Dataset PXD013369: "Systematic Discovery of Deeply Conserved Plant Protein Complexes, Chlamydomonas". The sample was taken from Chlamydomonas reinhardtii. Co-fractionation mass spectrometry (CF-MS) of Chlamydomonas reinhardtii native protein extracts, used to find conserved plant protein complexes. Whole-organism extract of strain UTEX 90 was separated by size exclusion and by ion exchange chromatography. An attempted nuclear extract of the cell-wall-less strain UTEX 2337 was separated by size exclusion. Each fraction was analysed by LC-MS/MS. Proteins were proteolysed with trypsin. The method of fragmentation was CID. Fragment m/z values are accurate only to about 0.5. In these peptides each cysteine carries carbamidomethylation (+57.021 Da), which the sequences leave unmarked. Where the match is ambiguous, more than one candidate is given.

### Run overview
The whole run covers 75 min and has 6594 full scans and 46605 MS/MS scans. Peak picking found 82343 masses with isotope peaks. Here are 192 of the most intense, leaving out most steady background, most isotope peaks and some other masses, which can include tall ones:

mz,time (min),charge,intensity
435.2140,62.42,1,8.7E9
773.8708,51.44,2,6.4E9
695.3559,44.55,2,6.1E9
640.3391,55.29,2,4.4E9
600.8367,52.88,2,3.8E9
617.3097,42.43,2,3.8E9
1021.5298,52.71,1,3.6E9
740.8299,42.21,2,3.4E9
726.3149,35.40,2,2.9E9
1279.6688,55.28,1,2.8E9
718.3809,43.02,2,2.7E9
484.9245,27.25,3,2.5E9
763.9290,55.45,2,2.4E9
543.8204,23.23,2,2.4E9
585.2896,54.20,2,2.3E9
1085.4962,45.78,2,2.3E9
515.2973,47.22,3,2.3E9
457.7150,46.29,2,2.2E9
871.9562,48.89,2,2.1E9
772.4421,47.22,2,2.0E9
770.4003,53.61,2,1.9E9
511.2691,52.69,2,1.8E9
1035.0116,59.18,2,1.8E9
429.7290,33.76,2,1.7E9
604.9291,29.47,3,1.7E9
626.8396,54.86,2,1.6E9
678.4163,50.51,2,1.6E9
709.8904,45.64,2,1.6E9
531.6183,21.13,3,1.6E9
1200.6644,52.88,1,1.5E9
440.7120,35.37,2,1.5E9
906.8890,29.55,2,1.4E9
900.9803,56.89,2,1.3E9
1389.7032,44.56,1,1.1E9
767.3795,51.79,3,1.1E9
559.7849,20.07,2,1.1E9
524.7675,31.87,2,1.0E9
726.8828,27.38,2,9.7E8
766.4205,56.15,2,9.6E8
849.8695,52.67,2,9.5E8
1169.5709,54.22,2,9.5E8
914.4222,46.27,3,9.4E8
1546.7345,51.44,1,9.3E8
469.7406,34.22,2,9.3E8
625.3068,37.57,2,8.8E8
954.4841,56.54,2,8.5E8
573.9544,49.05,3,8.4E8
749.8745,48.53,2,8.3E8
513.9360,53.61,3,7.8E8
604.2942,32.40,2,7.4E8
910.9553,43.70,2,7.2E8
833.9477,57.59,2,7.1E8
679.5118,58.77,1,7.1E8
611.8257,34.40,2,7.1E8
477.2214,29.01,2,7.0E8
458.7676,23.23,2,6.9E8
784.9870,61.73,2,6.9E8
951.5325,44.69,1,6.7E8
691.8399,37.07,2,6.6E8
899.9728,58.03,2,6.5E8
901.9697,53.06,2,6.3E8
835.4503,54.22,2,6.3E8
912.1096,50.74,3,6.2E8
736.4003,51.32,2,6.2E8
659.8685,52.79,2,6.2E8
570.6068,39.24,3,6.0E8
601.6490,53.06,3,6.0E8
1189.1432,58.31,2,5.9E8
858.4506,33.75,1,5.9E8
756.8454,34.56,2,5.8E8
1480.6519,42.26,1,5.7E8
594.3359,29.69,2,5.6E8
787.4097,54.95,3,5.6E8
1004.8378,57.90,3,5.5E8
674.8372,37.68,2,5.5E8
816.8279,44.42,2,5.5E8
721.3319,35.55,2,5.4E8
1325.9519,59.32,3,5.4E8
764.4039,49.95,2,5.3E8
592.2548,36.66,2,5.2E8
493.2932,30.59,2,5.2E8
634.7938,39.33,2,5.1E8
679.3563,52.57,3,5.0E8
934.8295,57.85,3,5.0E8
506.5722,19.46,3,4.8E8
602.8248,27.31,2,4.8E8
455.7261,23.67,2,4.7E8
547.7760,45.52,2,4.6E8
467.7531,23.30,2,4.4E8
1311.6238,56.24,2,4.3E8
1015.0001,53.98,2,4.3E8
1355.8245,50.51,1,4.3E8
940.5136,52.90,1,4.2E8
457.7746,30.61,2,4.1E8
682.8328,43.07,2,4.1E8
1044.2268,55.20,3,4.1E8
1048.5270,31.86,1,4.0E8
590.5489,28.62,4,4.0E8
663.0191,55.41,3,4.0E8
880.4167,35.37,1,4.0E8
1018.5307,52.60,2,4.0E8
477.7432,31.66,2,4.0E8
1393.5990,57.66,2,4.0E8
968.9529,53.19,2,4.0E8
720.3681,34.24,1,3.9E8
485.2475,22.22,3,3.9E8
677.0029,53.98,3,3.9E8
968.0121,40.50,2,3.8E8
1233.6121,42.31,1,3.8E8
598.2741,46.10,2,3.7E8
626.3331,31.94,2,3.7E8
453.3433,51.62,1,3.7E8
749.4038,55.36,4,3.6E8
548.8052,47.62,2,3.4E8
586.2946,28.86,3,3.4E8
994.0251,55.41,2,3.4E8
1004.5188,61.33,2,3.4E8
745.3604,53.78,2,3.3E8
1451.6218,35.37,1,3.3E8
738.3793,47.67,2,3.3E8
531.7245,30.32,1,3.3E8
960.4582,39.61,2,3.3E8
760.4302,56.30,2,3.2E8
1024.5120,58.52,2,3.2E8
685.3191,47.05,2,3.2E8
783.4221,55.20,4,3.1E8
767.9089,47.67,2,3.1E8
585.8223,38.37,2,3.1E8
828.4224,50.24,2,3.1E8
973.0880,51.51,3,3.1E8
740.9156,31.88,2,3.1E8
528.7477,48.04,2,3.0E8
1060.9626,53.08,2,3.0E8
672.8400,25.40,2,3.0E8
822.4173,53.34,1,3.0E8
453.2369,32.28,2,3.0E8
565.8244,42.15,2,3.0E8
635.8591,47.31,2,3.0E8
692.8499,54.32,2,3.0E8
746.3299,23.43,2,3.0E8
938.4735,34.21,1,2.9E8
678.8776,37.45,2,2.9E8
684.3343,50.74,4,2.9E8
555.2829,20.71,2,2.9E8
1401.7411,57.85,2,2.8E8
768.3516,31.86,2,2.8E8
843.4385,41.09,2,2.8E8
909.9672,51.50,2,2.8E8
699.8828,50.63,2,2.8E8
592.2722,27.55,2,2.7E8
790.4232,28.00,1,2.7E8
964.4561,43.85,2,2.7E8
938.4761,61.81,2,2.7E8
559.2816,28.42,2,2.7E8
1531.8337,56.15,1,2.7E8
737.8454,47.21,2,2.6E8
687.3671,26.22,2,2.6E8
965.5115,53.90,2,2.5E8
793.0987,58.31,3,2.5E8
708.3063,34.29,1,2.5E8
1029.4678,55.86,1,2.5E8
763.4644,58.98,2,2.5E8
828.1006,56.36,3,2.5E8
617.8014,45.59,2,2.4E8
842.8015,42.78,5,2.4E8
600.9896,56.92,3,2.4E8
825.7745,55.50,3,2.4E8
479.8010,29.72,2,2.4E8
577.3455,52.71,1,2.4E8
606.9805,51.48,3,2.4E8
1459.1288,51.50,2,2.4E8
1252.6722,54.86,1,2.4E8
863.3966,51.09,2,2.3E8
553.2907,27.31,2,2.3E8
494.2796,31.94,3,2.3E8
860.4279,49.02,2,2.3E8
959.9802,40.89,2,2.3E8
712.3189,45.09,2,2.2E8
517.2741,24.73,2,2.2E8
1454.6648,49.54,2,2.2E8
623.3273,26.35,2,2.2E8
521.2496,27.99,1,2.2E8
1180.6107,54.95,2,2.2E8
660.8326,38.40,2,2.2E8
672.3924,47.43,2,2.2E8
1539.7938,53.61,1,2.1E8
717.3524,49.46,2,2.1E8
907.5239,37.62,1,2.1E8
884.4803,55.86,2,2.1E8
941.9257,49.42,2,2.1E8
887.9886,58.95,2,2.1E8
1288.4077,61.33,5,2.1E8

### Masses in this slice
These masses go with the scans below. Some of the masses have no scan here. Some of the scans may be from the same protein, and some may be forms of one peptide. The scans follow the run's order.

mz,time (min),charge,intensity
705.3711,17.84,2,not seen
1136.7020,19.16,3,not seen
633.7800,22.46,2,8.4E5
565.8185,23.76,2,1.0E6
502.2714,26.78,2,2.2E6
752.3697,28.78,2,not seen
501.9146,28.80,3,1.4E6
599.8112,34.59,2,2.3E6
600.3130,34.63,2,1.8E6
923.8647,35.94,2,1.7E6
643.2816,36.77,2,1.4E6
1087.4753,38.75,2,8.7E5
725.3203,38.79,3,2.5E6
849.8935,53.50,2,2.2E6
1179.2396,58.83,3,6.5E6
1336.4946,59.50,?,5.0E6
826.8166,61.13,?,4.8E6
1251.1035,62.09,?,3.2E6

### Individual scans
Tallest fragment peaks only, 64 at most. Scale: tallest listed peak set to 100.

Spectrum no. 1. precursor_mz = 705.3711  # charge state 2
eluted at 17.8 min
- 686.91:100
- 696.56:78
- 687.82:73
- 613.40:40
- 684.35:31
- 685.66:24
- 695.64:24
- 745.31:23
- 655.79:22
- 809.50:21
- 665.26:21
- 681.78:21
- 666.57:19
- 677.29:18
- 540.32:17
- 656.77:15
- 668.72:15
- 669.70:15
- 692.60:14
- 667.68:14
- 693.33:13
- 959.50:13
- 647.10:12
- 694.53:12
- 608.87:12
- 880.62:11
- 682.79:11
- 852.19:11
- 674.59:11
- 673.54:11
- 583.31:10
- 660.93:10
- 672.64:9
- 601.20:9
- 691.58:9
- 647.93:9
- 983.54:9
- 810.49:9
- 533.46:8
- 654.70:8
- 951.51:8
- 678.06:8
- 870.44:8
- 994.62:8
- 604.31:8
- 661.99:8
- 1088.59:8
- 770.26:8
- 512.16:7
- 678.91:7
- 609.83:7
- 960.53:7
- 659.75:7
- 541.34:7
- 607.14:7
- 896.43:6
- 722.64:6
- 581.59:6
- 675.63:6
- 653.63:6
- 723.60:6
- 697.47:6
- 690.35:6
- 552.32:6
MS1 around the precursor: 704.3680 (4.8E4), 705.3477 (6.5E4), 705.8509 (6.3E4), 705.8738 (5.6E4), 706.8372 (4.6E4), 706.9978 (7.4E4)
Best candidate: SAAASAAATPAPGAAPK
Reliability: fairly high
Competing matches: nothing close
Protein: Uncharacterized protein (CHLRE_01g029350v5, A0A2K3E6N2)
Peak assignments: b7-H2O 512.16, y6 540.32, y6 13C 541.34, b8-H2O 583.31, b8 601.20, b9-H2O 684.35, y8-H2O 690.35, p-H2O 2+ 696.56, y9 809.50, y9 13C 810.49, b11 870.44, y10 880.62, y11 951.51

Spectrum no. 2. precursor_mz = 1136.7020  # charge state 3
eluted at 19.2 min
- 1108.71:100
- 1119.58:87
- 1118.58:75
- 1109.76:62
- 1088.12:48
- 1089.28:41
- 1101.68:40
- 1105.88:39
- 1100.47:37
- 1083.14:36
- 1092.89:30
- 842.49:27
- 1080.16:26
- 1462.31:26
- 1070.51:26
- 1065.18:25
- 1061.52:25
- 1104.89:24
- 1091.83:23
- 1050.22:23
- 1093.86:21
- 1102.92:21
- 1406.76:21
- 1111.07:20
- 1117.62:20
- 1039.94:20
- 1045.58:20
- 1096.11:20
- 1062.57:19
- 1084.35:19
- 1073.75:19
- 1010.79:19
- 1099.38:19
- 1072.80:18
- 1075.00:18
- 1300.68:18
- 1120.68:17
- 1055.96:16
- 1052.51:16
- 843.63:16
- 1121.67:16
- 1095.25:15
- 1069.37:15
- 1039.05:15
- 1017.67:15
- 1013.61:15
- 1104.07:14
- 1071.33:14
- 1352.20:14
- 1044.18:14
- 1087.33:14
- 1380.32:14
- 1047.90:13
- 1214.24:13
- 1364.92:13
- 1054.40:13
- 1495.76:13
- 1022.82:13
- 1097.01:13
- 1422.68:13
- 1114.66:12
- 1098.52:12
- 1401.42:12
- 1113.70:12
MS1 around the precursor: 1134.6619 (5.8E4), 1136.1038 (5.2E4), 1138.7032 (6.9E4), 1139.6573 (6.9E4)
Best candidate: not identified

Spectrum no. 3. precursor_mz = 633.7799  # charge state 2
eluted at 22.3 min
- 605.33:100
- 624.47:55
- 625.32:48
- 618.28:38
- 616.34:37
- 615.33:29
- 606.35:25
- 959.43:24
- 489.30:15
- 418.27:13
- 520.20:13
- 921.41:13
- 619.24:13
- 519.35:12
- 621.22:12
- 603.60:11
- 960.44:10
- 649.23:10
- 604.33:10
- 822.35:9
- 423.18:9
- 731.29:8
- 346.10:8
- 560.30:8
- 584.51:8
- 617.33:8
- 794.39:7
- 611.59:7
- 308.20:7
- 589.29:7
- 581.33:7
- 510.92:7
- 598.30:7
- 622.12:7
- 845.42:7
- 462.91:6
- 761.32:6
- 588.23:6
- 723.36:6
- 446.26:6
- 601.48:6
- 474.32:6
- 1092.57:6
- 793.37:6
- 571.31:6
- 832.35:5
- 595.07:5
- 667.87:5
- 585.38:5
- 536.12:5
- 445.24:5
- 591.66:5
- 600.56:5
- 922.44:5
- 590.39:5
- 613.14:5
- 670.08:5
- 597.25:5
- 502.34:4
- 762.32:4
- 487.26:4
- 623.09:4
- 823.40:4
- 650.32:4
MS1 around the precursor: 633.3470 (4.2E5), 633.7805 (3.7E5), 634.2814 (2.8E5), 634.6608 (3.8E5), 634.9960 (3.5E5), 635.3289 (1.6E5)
Best candidate: FCNNIEAGEGR
Reliability: high
Competing matches: nothing close
Protein: Golgi apparatus protein 1 (CHLRE_12g512000v5, A0A2K3D2H8)
Peak assignments: b2 308.20, y4 418.27, y8 2+ 423.18, y5 489.30, b4 536.12, y10 2+ 560.30, y6 618.28, y6 13C 619.24, p-H2O 2+ 624.47, b5 649.23, b5 13C 650.32, y7 731.29, b6-NH3 761.32, b7-NH3 832.35, y8 845.42, y9 959.43, y9 13C 960.44, b10 1092.57

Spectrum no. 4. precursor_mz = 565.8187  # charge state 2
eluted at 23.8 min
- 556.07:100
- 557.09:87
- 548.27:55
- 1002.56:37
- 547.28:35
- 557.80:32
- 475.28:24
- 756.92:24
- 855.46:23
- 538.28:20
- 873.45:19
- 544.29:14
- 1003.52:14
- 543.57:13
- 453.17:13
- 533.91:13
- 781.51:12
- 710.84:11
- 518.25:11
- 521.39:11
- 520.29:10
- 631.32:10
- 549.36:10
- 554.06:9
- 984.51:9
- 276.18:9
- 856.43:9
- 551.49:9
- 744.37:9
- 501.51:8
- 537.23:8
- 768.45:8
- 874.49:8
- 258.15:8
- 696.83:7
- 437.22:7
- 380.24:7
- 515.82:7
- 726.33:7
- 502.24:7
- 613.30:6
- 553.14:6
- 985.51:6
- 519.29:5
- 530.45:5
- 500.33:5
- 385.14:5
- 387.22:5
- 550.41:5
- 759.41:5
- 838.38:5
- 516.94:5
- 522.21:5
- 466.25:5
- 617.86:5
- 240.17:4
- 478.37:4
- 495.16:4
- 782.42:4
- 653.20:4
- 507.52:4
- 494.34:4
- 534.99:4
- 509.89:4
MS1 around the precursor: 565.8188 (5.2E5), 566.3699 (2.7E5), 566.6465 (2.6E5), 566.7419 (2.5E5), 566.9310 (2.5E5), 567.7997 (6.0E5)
Best candidate: KEELLLEEK
Reliability: high
Competing matches: nothing close
Protein: Golgi apparatus protein 1 (CHLRE_12g512000v5, A0A2K3D2H8)
Peak assignments: b2-H2O 240.17, y2 276.18, y7 2+ 437.22, y4 518.25, p-NH3 2+ 557.80, y5 631.32, y6 744.37, b7-NH3 838.38, b7 855.46, y7 873.45, y7 13C 874.49, b8 984.51, y8 1002.56, y8 13C 1003.52

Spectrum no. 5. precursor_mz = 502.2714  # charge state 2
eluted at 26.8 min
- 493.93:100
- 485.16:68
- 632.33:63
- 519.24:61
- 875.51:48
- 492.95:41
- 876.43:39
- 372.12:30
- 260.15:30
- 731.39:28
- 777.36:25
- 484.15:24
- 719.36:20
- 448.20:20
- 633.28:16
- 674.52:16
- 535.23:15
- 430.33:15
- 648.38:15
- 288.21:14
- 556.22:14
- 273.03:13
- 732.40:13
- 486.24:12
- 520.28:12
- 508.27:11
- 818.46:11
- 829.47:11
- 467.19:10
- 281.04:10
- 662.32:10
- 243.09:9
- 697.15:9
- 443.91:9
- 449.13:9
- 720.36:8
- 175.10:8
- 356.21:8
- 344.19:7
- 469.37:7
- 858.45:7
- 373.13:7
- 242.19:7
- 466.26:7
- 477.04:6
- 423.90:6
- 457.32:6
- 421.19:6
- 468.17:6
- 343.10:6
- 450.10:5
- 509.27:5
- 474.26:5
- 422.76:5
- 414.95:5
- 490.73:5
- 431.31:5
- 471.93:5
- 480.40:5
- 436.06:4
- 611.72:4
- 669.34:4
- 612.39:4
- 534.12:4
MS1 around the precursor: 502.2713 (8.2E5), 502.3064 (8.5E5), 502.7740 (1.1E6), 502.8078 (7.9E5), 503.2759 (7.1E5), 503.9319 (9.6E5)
Best candidate: SGQVIACLR
Reliability: high
Competing matches: nothing close
Protein: Golgi apparatus protein 1 (CHLRE_12g512000v5, A0A2K3D2H8)
Peak assignments: y1 175.10, y4 2+ 260.15, b3 273.03, y2 288.21, a4 344.19, b4 372.12, b4 13C 373.13, y3 448.20, a5 457.32, b5-H2O 467.19, b5 485.16, b5 13C 486.24, p-H2O 2+ 492.95, y4 519.24, y4 13C 520.28, b6 556.22, y5 632.33, y5 13C 633.28, y6 731.39, y6 13C 732.40, b8 829.47

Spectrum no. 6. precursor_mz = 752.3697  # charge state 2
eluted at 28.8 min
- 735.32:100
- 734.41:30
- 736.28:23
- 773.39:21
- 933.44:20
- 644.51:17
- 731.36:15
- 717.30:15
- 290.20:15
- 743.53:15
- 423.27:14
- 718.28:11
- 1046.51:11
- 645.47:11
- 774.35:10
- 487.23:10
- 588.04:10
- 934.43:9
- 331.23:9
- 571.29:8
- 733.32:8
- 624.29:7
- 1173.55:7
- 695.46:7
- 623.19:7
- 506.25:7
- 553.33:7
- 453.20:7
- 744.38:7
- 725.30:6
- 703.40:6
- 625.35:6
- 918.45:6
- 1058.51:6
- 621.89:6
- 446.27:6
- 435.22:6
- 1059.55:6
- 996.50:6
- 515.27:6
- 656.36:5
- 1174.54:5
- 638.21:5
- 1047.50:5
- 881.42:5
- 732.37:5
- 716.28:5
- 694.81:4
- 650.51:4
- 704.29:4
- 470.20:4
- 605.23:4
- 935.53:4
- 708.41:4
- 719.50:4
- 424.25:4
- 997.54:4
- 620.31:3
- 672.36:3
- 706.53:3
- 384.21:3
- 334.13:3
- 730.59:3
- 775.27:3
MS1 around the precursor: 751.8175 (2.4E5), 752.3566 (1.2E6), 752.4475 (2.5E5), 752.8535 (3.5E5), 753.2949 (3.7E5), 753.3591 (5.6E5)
Best candidate: DVDKLCPGLCQAK
Reliability: high
Competing matches: nothing close
Protein: Golgi apparatus protein 1 (CHLRE_12g512000v5, A0A2K3D2H8)
Peak assignments: y4 506.25, b5-H2O 553.33, b5 571.29, y10 2+ 588.04, y12 2+ 694.81, b6 731.36, b6 13C 732.37, p-H2O 2+ 743.53, y7 773.39, y7 13C 774.35, y8 933.44, y8 13C 934.43, y9 1046.51, y9 13C 1047.50

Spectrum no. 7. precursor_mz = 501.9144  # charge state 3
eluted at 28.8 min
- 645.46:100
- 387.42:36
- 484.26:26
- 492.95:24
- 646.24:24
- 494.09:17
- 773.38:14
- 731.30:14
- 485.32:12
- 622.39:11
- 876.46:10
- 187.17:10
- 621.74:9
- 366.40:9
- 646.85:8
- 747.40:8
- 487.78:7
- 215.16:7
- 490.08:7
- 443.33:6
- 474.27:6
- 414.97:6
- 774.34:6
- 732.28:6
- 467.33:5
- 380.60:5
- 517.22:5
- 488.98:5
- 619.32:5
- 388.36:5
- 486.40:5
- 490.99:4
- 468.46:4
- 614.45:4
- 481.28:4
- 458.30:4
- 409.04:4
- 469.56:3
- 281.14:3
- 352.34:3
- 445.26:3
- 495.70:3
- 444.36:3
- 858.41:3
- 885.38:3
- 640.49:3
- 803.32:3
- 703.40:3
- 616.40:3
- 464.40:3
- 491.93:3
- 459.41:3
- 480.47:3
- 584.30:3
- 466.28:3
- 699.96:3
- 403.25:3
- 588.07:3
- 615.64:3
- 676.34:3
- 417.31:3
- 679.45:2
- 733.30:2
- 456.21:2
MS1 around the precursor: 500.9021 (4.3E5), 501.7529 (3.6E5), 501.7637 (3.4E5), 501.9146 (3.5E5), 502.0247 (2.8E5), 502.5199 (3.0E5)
Best candidate: DVDKLCPGLCQAK
Reliability: high
Competing matches: nothing close
Protein: Golgi apparatus protein 1 (CHLRE_12g512000v5, A0A2K3D2H8)
Peak assignments: a2 187.17, b2 215.16, b6 2+ 366.40, y7 2+ 387.42, y8 2+ 467.33, y5 619.32, y11 2+ 645.46, y6 676.34, b6 731.30, b6 13C 732.28, y7 773.38, y7 13C 774.34, b8 885.38

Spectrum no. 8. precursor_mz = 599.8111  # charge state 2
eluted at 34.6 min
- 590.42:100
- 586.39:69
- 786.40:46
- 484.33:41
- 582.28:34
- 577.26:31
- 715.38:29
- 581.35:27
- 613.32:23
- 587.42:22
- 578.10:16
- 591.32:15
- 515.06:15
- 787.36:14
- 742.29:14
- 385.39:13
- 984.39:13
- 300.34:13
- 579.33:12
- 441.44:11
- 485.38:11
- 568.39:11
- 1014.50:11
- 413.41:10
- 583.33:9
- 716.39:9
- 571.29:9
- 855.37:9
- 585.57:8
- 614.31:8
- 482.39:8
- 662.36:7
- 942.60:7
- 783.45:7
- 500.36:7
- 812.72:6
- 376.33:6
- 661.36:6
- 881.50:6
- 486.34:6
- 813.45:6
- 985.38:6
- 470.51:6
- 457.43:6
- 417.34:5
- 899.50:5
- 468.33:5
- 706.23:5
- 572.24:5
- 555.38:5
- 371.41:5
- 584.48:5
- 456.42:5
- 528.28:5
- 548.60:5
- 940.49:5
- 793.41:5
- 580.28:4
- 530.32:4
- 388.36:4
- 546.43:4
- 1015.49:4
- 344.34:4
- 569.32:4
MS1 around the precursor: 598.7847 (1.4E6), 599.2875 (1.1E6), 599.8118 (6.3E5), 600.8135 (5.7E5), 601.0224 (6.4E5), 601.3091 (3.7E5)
Best candidate: LADIAEPPNMK
Reliability: high
Competing matches: nothing close
Protein: Golgi apparatus protein 1 (CHLRE_12g512000v5, A0A2K3D2H8)
Peak assignments: b4 413.41, y8-H2O 2+ 441.44, b5 484.33, b5 13C 485.38, y5 586.39, y5 13C 587.42, p-H2O 2+ 590.42, b6 613.32, b6 13C 614.31, y6 715.38, y6 13C 716.39, y7 786.40, y7 13C 787.36, y8-H2O 881.50, y8 899.50, y9 1014.50, y9 13C 1015.49

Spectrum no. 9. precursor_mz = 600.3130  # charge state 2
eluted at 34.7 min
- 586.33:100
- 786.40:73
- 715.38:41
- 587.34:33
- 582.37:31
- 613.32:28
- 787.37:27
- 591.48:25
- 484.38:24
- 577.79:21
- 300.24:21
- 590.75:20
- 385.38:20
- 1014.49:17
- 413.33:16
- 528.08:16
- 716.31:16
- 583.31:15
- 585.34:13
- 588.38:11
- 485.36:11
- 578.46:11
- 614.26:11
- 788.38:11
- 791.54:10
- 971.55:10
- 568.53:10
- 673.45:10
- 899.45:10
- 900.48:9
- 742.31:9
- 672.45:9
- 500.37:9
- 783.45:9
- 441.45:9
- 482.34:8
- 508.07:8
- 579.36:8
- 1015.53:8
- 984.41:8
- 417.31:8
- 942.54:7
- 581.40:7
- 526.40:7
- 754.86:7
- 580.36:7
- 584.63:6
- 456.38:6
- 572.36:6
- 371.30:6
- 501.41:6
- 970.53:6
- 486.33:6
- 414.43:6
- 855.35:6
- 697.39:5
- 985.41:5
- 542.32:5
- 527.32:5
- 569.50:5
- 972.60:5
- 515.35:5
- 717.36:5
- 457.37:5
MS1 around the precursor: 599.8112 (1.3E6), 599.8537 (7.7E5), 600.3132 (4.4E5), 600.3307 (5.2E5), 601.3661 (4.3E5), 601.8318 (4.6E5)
Best candidate: LADIAEPPNMK at M+1
Reliability: high
Competing matches: nothing close
Protein: Golgi apparatus protein 1 (CHLRE_12g512000v5, A0A2K3D2H8)
Peak assignments: b3 300.24, b4 413.33, b4 13C 414.43, a5 456.38, b5 484.38, a6 585.34, y5 586.33, y5 13C 587.34, p-H2O 2+ 590.75, b6 613.32, b6 13C 614.26, y6-H2O 697.39, y6 715.38, y6 13C 716.31, y7 786.40, y7 13C 787.37, y8 899.45, y9 1014.49, y9 13C 1015.53

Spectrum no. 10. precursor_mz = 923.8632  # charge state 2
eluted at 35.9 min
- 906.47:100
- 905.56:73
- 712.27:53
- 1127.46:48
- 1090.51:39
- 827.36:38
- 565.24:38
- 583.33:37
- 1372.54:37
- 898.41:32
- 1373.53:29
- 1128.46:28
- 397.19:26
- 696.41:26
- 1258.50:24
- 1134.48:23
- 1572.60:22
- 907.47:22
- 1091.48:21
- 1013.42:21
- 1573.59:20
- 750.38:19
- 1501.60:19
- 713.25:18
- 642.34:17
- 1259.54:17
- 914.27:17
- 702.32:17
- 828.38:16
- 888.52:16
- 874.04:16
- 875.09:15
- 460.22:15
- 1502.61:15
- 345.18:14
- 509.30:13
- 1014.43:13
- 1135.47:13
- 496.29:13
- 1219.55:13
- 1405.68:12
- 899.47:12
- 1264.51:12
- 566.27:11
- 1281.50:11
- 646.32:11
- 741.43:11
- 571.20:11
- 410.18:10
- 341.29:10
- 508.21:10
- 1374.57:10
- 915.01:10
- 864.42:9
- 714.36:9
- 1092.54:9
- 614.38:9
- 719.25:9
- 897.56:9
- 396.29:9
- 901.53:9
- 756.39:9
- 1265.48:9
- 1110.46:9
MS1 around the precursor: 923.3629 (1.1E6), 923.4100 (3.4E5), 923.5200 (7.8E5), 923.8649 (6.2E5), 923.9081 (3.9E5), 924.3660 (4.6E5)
Best candidate: CLAENMNDADFGSNCK at M+1
Reliability: high
Competing matches: nothing close
Protein: Golgi apparatus protein 1 (CHLRE_12g512000v5, A0A2K3D2H8)
Peak assignments: b3 345.18, y4 508.21, y5 565.24, y5 13C 566.27, b5-NH3 571.20, b6-NH3 702.32, y6 712.27, y6 13C 713.25, b6 719.25, y7 827.36, y7 13C 828.38, y8 898.41, y8 13C 899.47, p-H2O 2+ 914.27, y9 1013.42, y9 13C 1014.43, y10-NH3 1110.46, y10 1127.46, y10 13C 1128.46, b10 1134.48, b10 13C 1135.47, y11 1258.50, y11 13C 1259.54, b11-NH3 1264.51, b11-NH3 13C 1265.48, b11 1281.50, y12 1372.54, y12 13C 1373.53, y13 1501.60, y13 13C 1502.61, y14 1572.60, y14 13C 1573.59

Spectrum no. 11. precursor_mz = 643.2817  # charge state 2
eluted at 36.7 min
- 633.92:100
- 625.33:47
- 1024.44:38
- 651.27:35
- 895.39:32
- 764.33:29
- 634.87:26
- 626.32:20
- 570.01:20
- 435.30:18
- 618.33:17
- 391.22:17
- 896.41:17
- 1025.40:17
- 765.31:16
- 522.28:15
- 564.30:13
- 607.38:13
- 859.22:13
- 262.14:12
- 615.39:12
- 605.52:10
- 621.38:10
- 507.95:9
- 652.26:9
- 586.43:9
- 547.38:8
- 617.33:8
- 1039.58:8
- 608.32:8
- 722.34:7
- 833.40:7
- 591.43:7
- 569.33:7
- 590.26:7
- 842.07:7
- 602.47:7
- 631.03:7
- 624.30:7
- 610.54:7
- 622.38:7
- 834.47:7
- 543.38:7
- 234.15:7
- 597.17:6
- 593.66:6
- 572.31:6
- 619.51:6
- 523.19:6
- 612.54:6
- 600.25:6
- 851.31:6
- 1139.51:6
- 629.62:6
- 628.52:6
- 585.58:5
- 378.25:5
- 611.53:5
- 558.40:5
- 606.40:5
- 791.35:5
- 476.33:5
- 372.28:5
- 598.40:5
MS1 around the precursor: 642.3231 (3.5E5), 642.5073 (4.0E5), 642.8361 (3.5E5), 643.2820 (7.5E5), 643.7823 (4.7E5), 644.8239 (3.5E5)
Best candidate: NFEMLSEGCAK
Reliability: high
Competing matches: nothing close
Protein: Golgi apparatus protein 1 (CHLRE_12g512000v5, A0A2K3D2H8)
Peak assignments: a2 234.15, b2 262.14, y3 378.25, b3 391.22, y4 435.30, b4 522.28, b4 13C 523.19, y5 564.30, y10 2+ 586.43, b5-H2O 617.33, b5-NH3 618.33, b5-NH3 13C 619.51, p-H2O 2+ 633.92, y6 651.27, y6 13C 652.26, b6 722.34, y7 764.33, y7 13C 765.31, b7-H2O 833.40, b7 851.31, y8 895.39, y8 13C 896.41, y9 1024.44, y9 13C 1025.40, b10 1139.51

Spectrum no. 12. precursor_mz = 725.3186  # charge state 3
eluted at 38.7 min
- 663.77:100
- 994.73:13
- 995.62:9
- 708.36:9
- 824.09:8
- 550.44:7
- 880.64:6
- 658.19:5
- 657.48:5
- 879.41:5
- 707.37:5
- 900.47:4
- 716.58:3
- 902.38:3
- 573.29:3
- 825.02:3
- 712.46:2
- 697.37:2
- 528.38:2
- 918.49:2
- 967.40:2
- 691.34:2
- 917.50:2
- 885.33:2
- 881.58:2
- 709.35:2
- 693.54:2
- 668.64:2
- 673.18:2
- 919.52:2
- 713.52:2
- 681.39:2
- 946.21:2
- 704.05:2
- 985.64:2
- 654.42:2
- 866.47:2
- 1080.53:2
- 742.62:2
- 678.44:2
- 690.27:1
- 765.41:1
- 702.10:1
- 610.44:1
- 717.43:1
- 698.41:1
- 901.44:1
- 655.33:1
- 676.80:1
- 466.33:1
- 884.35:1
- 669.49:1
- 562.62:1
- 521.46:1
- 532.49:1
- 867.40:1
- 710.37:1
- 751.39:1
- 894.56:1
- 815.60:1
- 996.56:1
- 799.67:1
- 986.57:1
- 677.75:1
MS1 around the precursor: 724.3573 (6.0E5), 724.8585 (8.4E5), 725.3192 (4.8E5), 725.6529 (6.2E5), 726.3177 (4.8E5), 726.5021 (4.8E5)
Best candidate: ADPMLYEACKEDTETLCK
Reliability: high
Competing matches: nothing close
Protein: Golgi apparatus protein 1 (CHLRE_12g512000v5, A0A2K3D2H8)
Peak assignments: b5 528.38, y16 3+ 663.77, b6 691.34, b12 2+ 712.46, y13 2+ 824.09, y14 2+ 880.64, y16 2+ 994.73

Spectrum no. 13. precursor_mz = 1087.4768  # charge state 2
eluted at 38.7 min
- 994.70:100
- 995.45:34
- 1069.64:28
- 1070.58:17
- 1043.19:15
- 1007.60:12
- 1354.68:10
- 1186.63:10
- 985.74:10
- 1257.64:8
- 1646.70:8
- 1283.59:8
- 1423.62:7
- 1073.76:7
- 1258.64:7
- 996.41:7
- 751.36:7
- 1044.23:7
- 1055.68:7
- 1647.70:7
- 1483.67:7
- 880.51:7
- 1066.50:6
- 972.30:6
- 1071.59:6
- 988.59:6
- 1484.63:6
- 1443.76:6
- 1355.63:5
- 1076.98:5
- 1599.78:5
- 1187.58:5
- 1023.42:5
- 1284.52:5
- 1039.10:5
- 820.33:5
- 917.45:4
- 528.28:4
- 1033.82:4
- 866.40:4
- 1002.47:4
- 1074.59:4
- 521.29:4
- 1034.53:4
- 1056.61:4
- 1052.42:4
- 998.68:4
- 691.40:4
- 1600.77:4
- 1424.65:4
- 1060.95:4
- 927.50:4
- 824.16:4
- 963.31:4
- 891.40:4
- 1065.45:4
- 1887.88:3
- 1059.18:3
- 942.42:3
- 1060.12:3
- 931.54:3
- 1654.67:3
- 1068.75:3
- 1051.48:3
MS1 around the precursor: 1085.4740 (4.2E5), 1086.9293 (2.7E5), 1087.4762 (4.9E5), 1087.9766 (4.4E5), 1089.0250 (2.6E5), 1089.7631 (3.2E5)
Same neutral mass as scan 12, in a different charge state and at about the same time. Recurring here: that scan's b5, b6, y14 2+ and y16 2+.
Best candidate: ADPMLYEACKEDTETLCK
Reliability: high
Competing matches: nothing close
Protein: Golgi apparatus protein 1 (CHLRE_12g512000v5, A0A2K3D2H8)
Peak assignments: y4 521.29, b5 528.28, b6 691.40, y6 751.36, b7 820.33, y7 866.40, y14 2+ 880.51, b8 891.40, y16-H2O 2+ 985.74, y16 2+ 994.70, y8 995.45, y8 13C 996.41, a9 1023.42, y17-H2O 2+ 1043.19, b9 1051.48, y10 1283.59, y10 13C 1284.52, y11 1354.68, y11 13C 1355.63, b12 1423.62, b12 13C 1424.65, y12 1483.67, y12 13C 1484.63, y13 1646.70, y13 13C 1647.70

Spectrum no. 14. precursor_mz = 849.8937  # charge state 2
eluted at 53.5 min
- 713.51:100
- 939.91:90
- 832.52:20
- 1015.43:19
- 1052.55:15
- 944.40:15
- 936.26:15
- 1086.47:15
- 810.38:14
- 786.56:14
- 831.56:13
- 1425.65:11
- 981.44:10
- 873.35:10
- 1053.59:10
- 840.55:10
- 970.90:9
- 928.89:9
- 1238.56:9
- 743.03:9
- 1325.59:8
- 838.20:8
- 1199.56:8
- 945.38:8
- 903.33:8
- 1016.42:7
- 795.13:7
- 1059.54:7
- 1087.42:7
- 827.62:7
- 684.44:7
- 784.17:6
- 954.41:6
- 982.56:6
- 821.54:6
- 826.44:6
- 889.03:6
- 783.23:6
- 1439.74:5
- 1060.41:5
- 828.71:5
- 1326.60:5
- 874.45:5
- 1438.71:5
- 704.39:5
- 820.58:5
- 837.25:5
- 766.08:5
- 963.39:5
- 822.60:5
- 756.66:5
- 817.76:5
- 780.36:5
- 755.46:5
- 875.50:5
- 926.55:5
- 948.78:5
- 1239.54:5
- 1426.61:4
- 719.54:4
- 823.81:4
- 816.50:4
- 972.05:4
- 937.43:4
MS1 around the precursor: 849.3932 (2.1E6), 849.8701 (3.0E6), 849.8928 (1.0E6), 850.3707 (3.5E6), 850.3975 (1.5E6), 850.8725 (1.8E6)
Best candidate: MQLSWACEEQLFR at M+1
Reliability: fairly high
Competing matches: nothing close
Protein: Golgi apparatus protein 1 (CHLRE_12g512000v5, A0A2K3D2H8)
Peak assignments: y6 821.54, p-H2O 2+ 840.55, y7-H2O 963.39, y7 981.44, y7 13C 982.56, y8 1052.55, y8 13C 1053.59, y9 1238.56, y9 13C 1239.54, y10 1325.59, y10 13C 1326.60, y11 1438.71, y11 13C 1439.74

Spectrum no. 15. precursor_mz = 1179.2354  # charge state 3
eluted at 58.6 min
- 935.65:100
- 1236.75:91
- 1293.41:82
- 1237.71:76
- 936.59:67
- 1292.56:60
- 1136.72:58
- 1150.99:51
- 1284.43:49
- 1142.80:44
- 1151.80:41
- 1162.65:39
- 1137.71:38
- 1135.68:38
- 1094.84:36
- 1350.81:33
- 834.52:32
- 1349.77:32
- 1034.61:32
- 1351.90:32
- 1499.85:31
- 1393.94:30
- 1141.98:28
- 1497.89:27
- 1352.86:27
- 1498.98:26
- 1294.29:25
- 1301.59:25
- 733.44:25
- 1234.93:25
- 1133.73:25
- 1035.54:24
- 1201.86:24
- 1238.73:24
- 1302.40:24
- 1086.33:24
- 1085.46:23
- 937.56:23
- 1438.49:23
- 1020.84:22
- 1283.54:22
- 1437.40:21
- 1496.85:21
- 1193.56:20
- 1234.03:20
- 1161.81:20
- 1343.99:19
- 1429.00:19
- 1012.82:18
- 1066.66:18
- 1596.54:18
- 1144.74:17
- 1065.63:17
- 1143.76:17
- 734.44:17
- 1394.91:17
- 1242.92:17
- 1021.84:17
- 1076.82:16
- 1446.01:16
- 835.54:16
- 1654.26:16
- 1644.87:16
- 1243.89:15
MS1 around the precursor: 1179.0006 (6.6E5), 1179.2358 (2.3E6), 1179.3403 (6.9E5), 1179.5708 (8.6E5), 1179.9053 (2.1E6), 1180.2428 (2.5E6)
Best candidate: HTGPGVLSMANAGPDTNGSQFFITTVTTSWLDGR
Reliability: fairly high
Competing matches: nothing close
Protein: Peptidyl-prolyl cis-trans isomerase (CHLRE_06g284900v5, A8J282)
Peak assignments: y6 733.44, y7 834.52, y7 13C 835.54, y8 935.65, y8 13C 936.59, b21 2+ 1020.84, y9 1034.61, y9 13C 1035.54, b11 1065.63, y10 1135.68, b12 1136.72, b12 13C 1137.71, b23 2+ 1150.99, b13 1193.56, y11 1236.75, y11 13C 1237.71, b25-H2O 2+ 1242.92, y24 2+ 1293.41, y12 1349.77, y12 13C 1350.81, b29 2+ 1446.01, y13 1496.85

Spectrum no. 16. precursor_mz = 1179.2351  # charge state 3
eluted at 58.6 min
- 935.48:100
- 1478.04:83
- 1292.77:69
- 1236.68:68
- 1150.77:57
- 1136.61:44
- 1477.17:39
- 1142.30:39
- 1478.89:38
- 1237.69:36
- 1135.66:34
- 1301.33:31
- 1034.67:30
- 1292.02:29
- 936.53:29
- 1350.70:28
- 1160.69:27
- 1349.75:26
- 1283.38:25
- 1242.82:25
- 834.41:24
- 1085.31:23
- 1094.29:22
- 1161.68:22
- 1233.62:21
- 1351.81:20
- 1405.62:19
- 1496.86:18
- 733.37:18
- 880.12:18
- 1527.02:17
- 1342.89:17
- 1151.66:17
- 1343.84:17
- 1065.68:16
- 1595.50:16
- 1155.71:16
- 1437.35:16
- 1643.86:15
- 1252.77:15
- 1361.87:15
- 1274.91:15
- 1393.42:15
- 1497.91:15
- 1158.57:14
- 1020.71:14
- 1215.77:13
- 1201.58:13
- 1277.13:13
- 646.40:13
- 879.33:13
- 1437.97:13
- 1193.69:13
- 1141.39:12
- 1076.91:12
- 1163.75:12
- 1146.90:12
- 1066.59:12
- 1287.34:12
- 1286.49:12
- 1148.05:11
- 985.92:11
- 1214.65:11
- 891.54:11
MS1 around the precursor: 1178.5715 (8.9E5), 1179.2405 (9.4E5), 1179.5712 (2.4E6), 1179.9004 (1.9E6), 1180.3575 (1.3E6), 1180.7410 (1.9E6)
The same precursor as scan 15 and at about the same time. The peaks in common include scan 15's y6, y7, y8, y9, y10, y11, y12 and y13.
Best candidate: HTGPGVLSMANAGPDTNGSQFFITTVTTSWLDGR
Reliability: high
Competing matches: nothing close
Protein: Peptidyl-prolyl cis-trans isomerase (CHLRE_06g284900v5, A8J282)
Peak assignments: y5 646.40, y6 733.37, y7 834.41, y8 935.48, y8 13C 936.53, b21 2+ 1020.71, y9 1034.67, b22 2+ 1094.29, y10 1135.66, b12 1136.61, b23 2+ 1150.77, b13 1193.69, y11 1236.68, y11 13C 1237.69, b25-H2O 2+ 1242.82, b26 2+ 1301.33, b27-H2O 2+ 1342.89, y12 1349.75, b15 1405.62, y27 2+ 1437.97, y13 1496.86, y13 13C 1497.91, b31 2+ 1595.50, y14 1643.86

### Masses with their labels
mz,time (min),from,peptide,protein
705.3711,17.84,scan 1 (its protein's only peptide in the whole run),SAAASAAATPAPGAAPK,Uncharacterized protein (A0A2K3E6N2) (rests on one peptide)
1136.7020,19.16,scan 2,unassigned,-
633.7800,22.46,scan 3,FCNNIEAGEGR,Golgi apparatus protein 1 (A0A2K3D2H8)
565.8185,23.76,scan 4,KEELLLEEK,Golgi apparatus protein 1 (A0A2K3D2H8)
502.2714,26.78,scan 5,SGQVIACLR,Golgi apparatus protein 1 (A0A2K3D2H8)
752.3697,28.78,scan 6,DVDKLCPGLCQAK,Golgi apparatus protein 1 (A0A2K3D2H8)
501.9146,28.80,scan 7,DVDKLCPGLCQAK,Golgi apparatus protein 1 (A0A2K3D2H8)
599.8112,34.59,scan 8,LADIAEPPNMK,Golgi apparatus protein 1 (A0A2K3D2H8)
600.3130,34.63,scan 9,LADIAEPPNMK at M+1,Golgi apparatus protein 1 (A0A2K3D2H8)
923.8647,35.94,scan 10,CLAENMNDADFGSNCK at M+1,Golgi apparatus protein 1 (A0A2K3D2H8)
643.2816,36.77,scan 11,NFEMLSEGCAK,Golgi apparatus protein 1 (A0A2K3D2H8)
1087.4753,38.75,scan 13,ADPMLYEACKEDTETLCK,Golgi apparatus protein 1 (A0A2K3D2H8)
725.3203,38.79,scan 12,ADPMLYEACKEDTETLCK,Golgi apparatus protein 1 (A0A2K3D2H8)
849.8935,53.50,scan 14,MQLSWACEEQLFR at M+1,Golgi apparatus protein 1 (A0A2K3D2H8)
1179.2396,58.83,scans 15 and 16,HTGPGVLSMANAGPDTNGSQFFITTVTTSWLDGR,Peptidyl-prolyl cis-trans isomerase (A8J282)
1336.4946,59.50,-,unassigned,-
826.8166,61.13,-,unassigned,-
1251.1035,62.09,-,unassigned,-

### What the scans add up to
- Scans 3, 4, 5, 6, 7, 8, 9, 10, 11, 12, 13 and 14: 9 peptides of Golgi apparatus protein 1 (CHLRE_12g512000v5, A0A2K3D2H8). These scans cover residues 346-354, 381-398, 416-428, 691-703, 760-770, 788-796, 832-847, 899-909 and 998-1008 of its 1094 residues.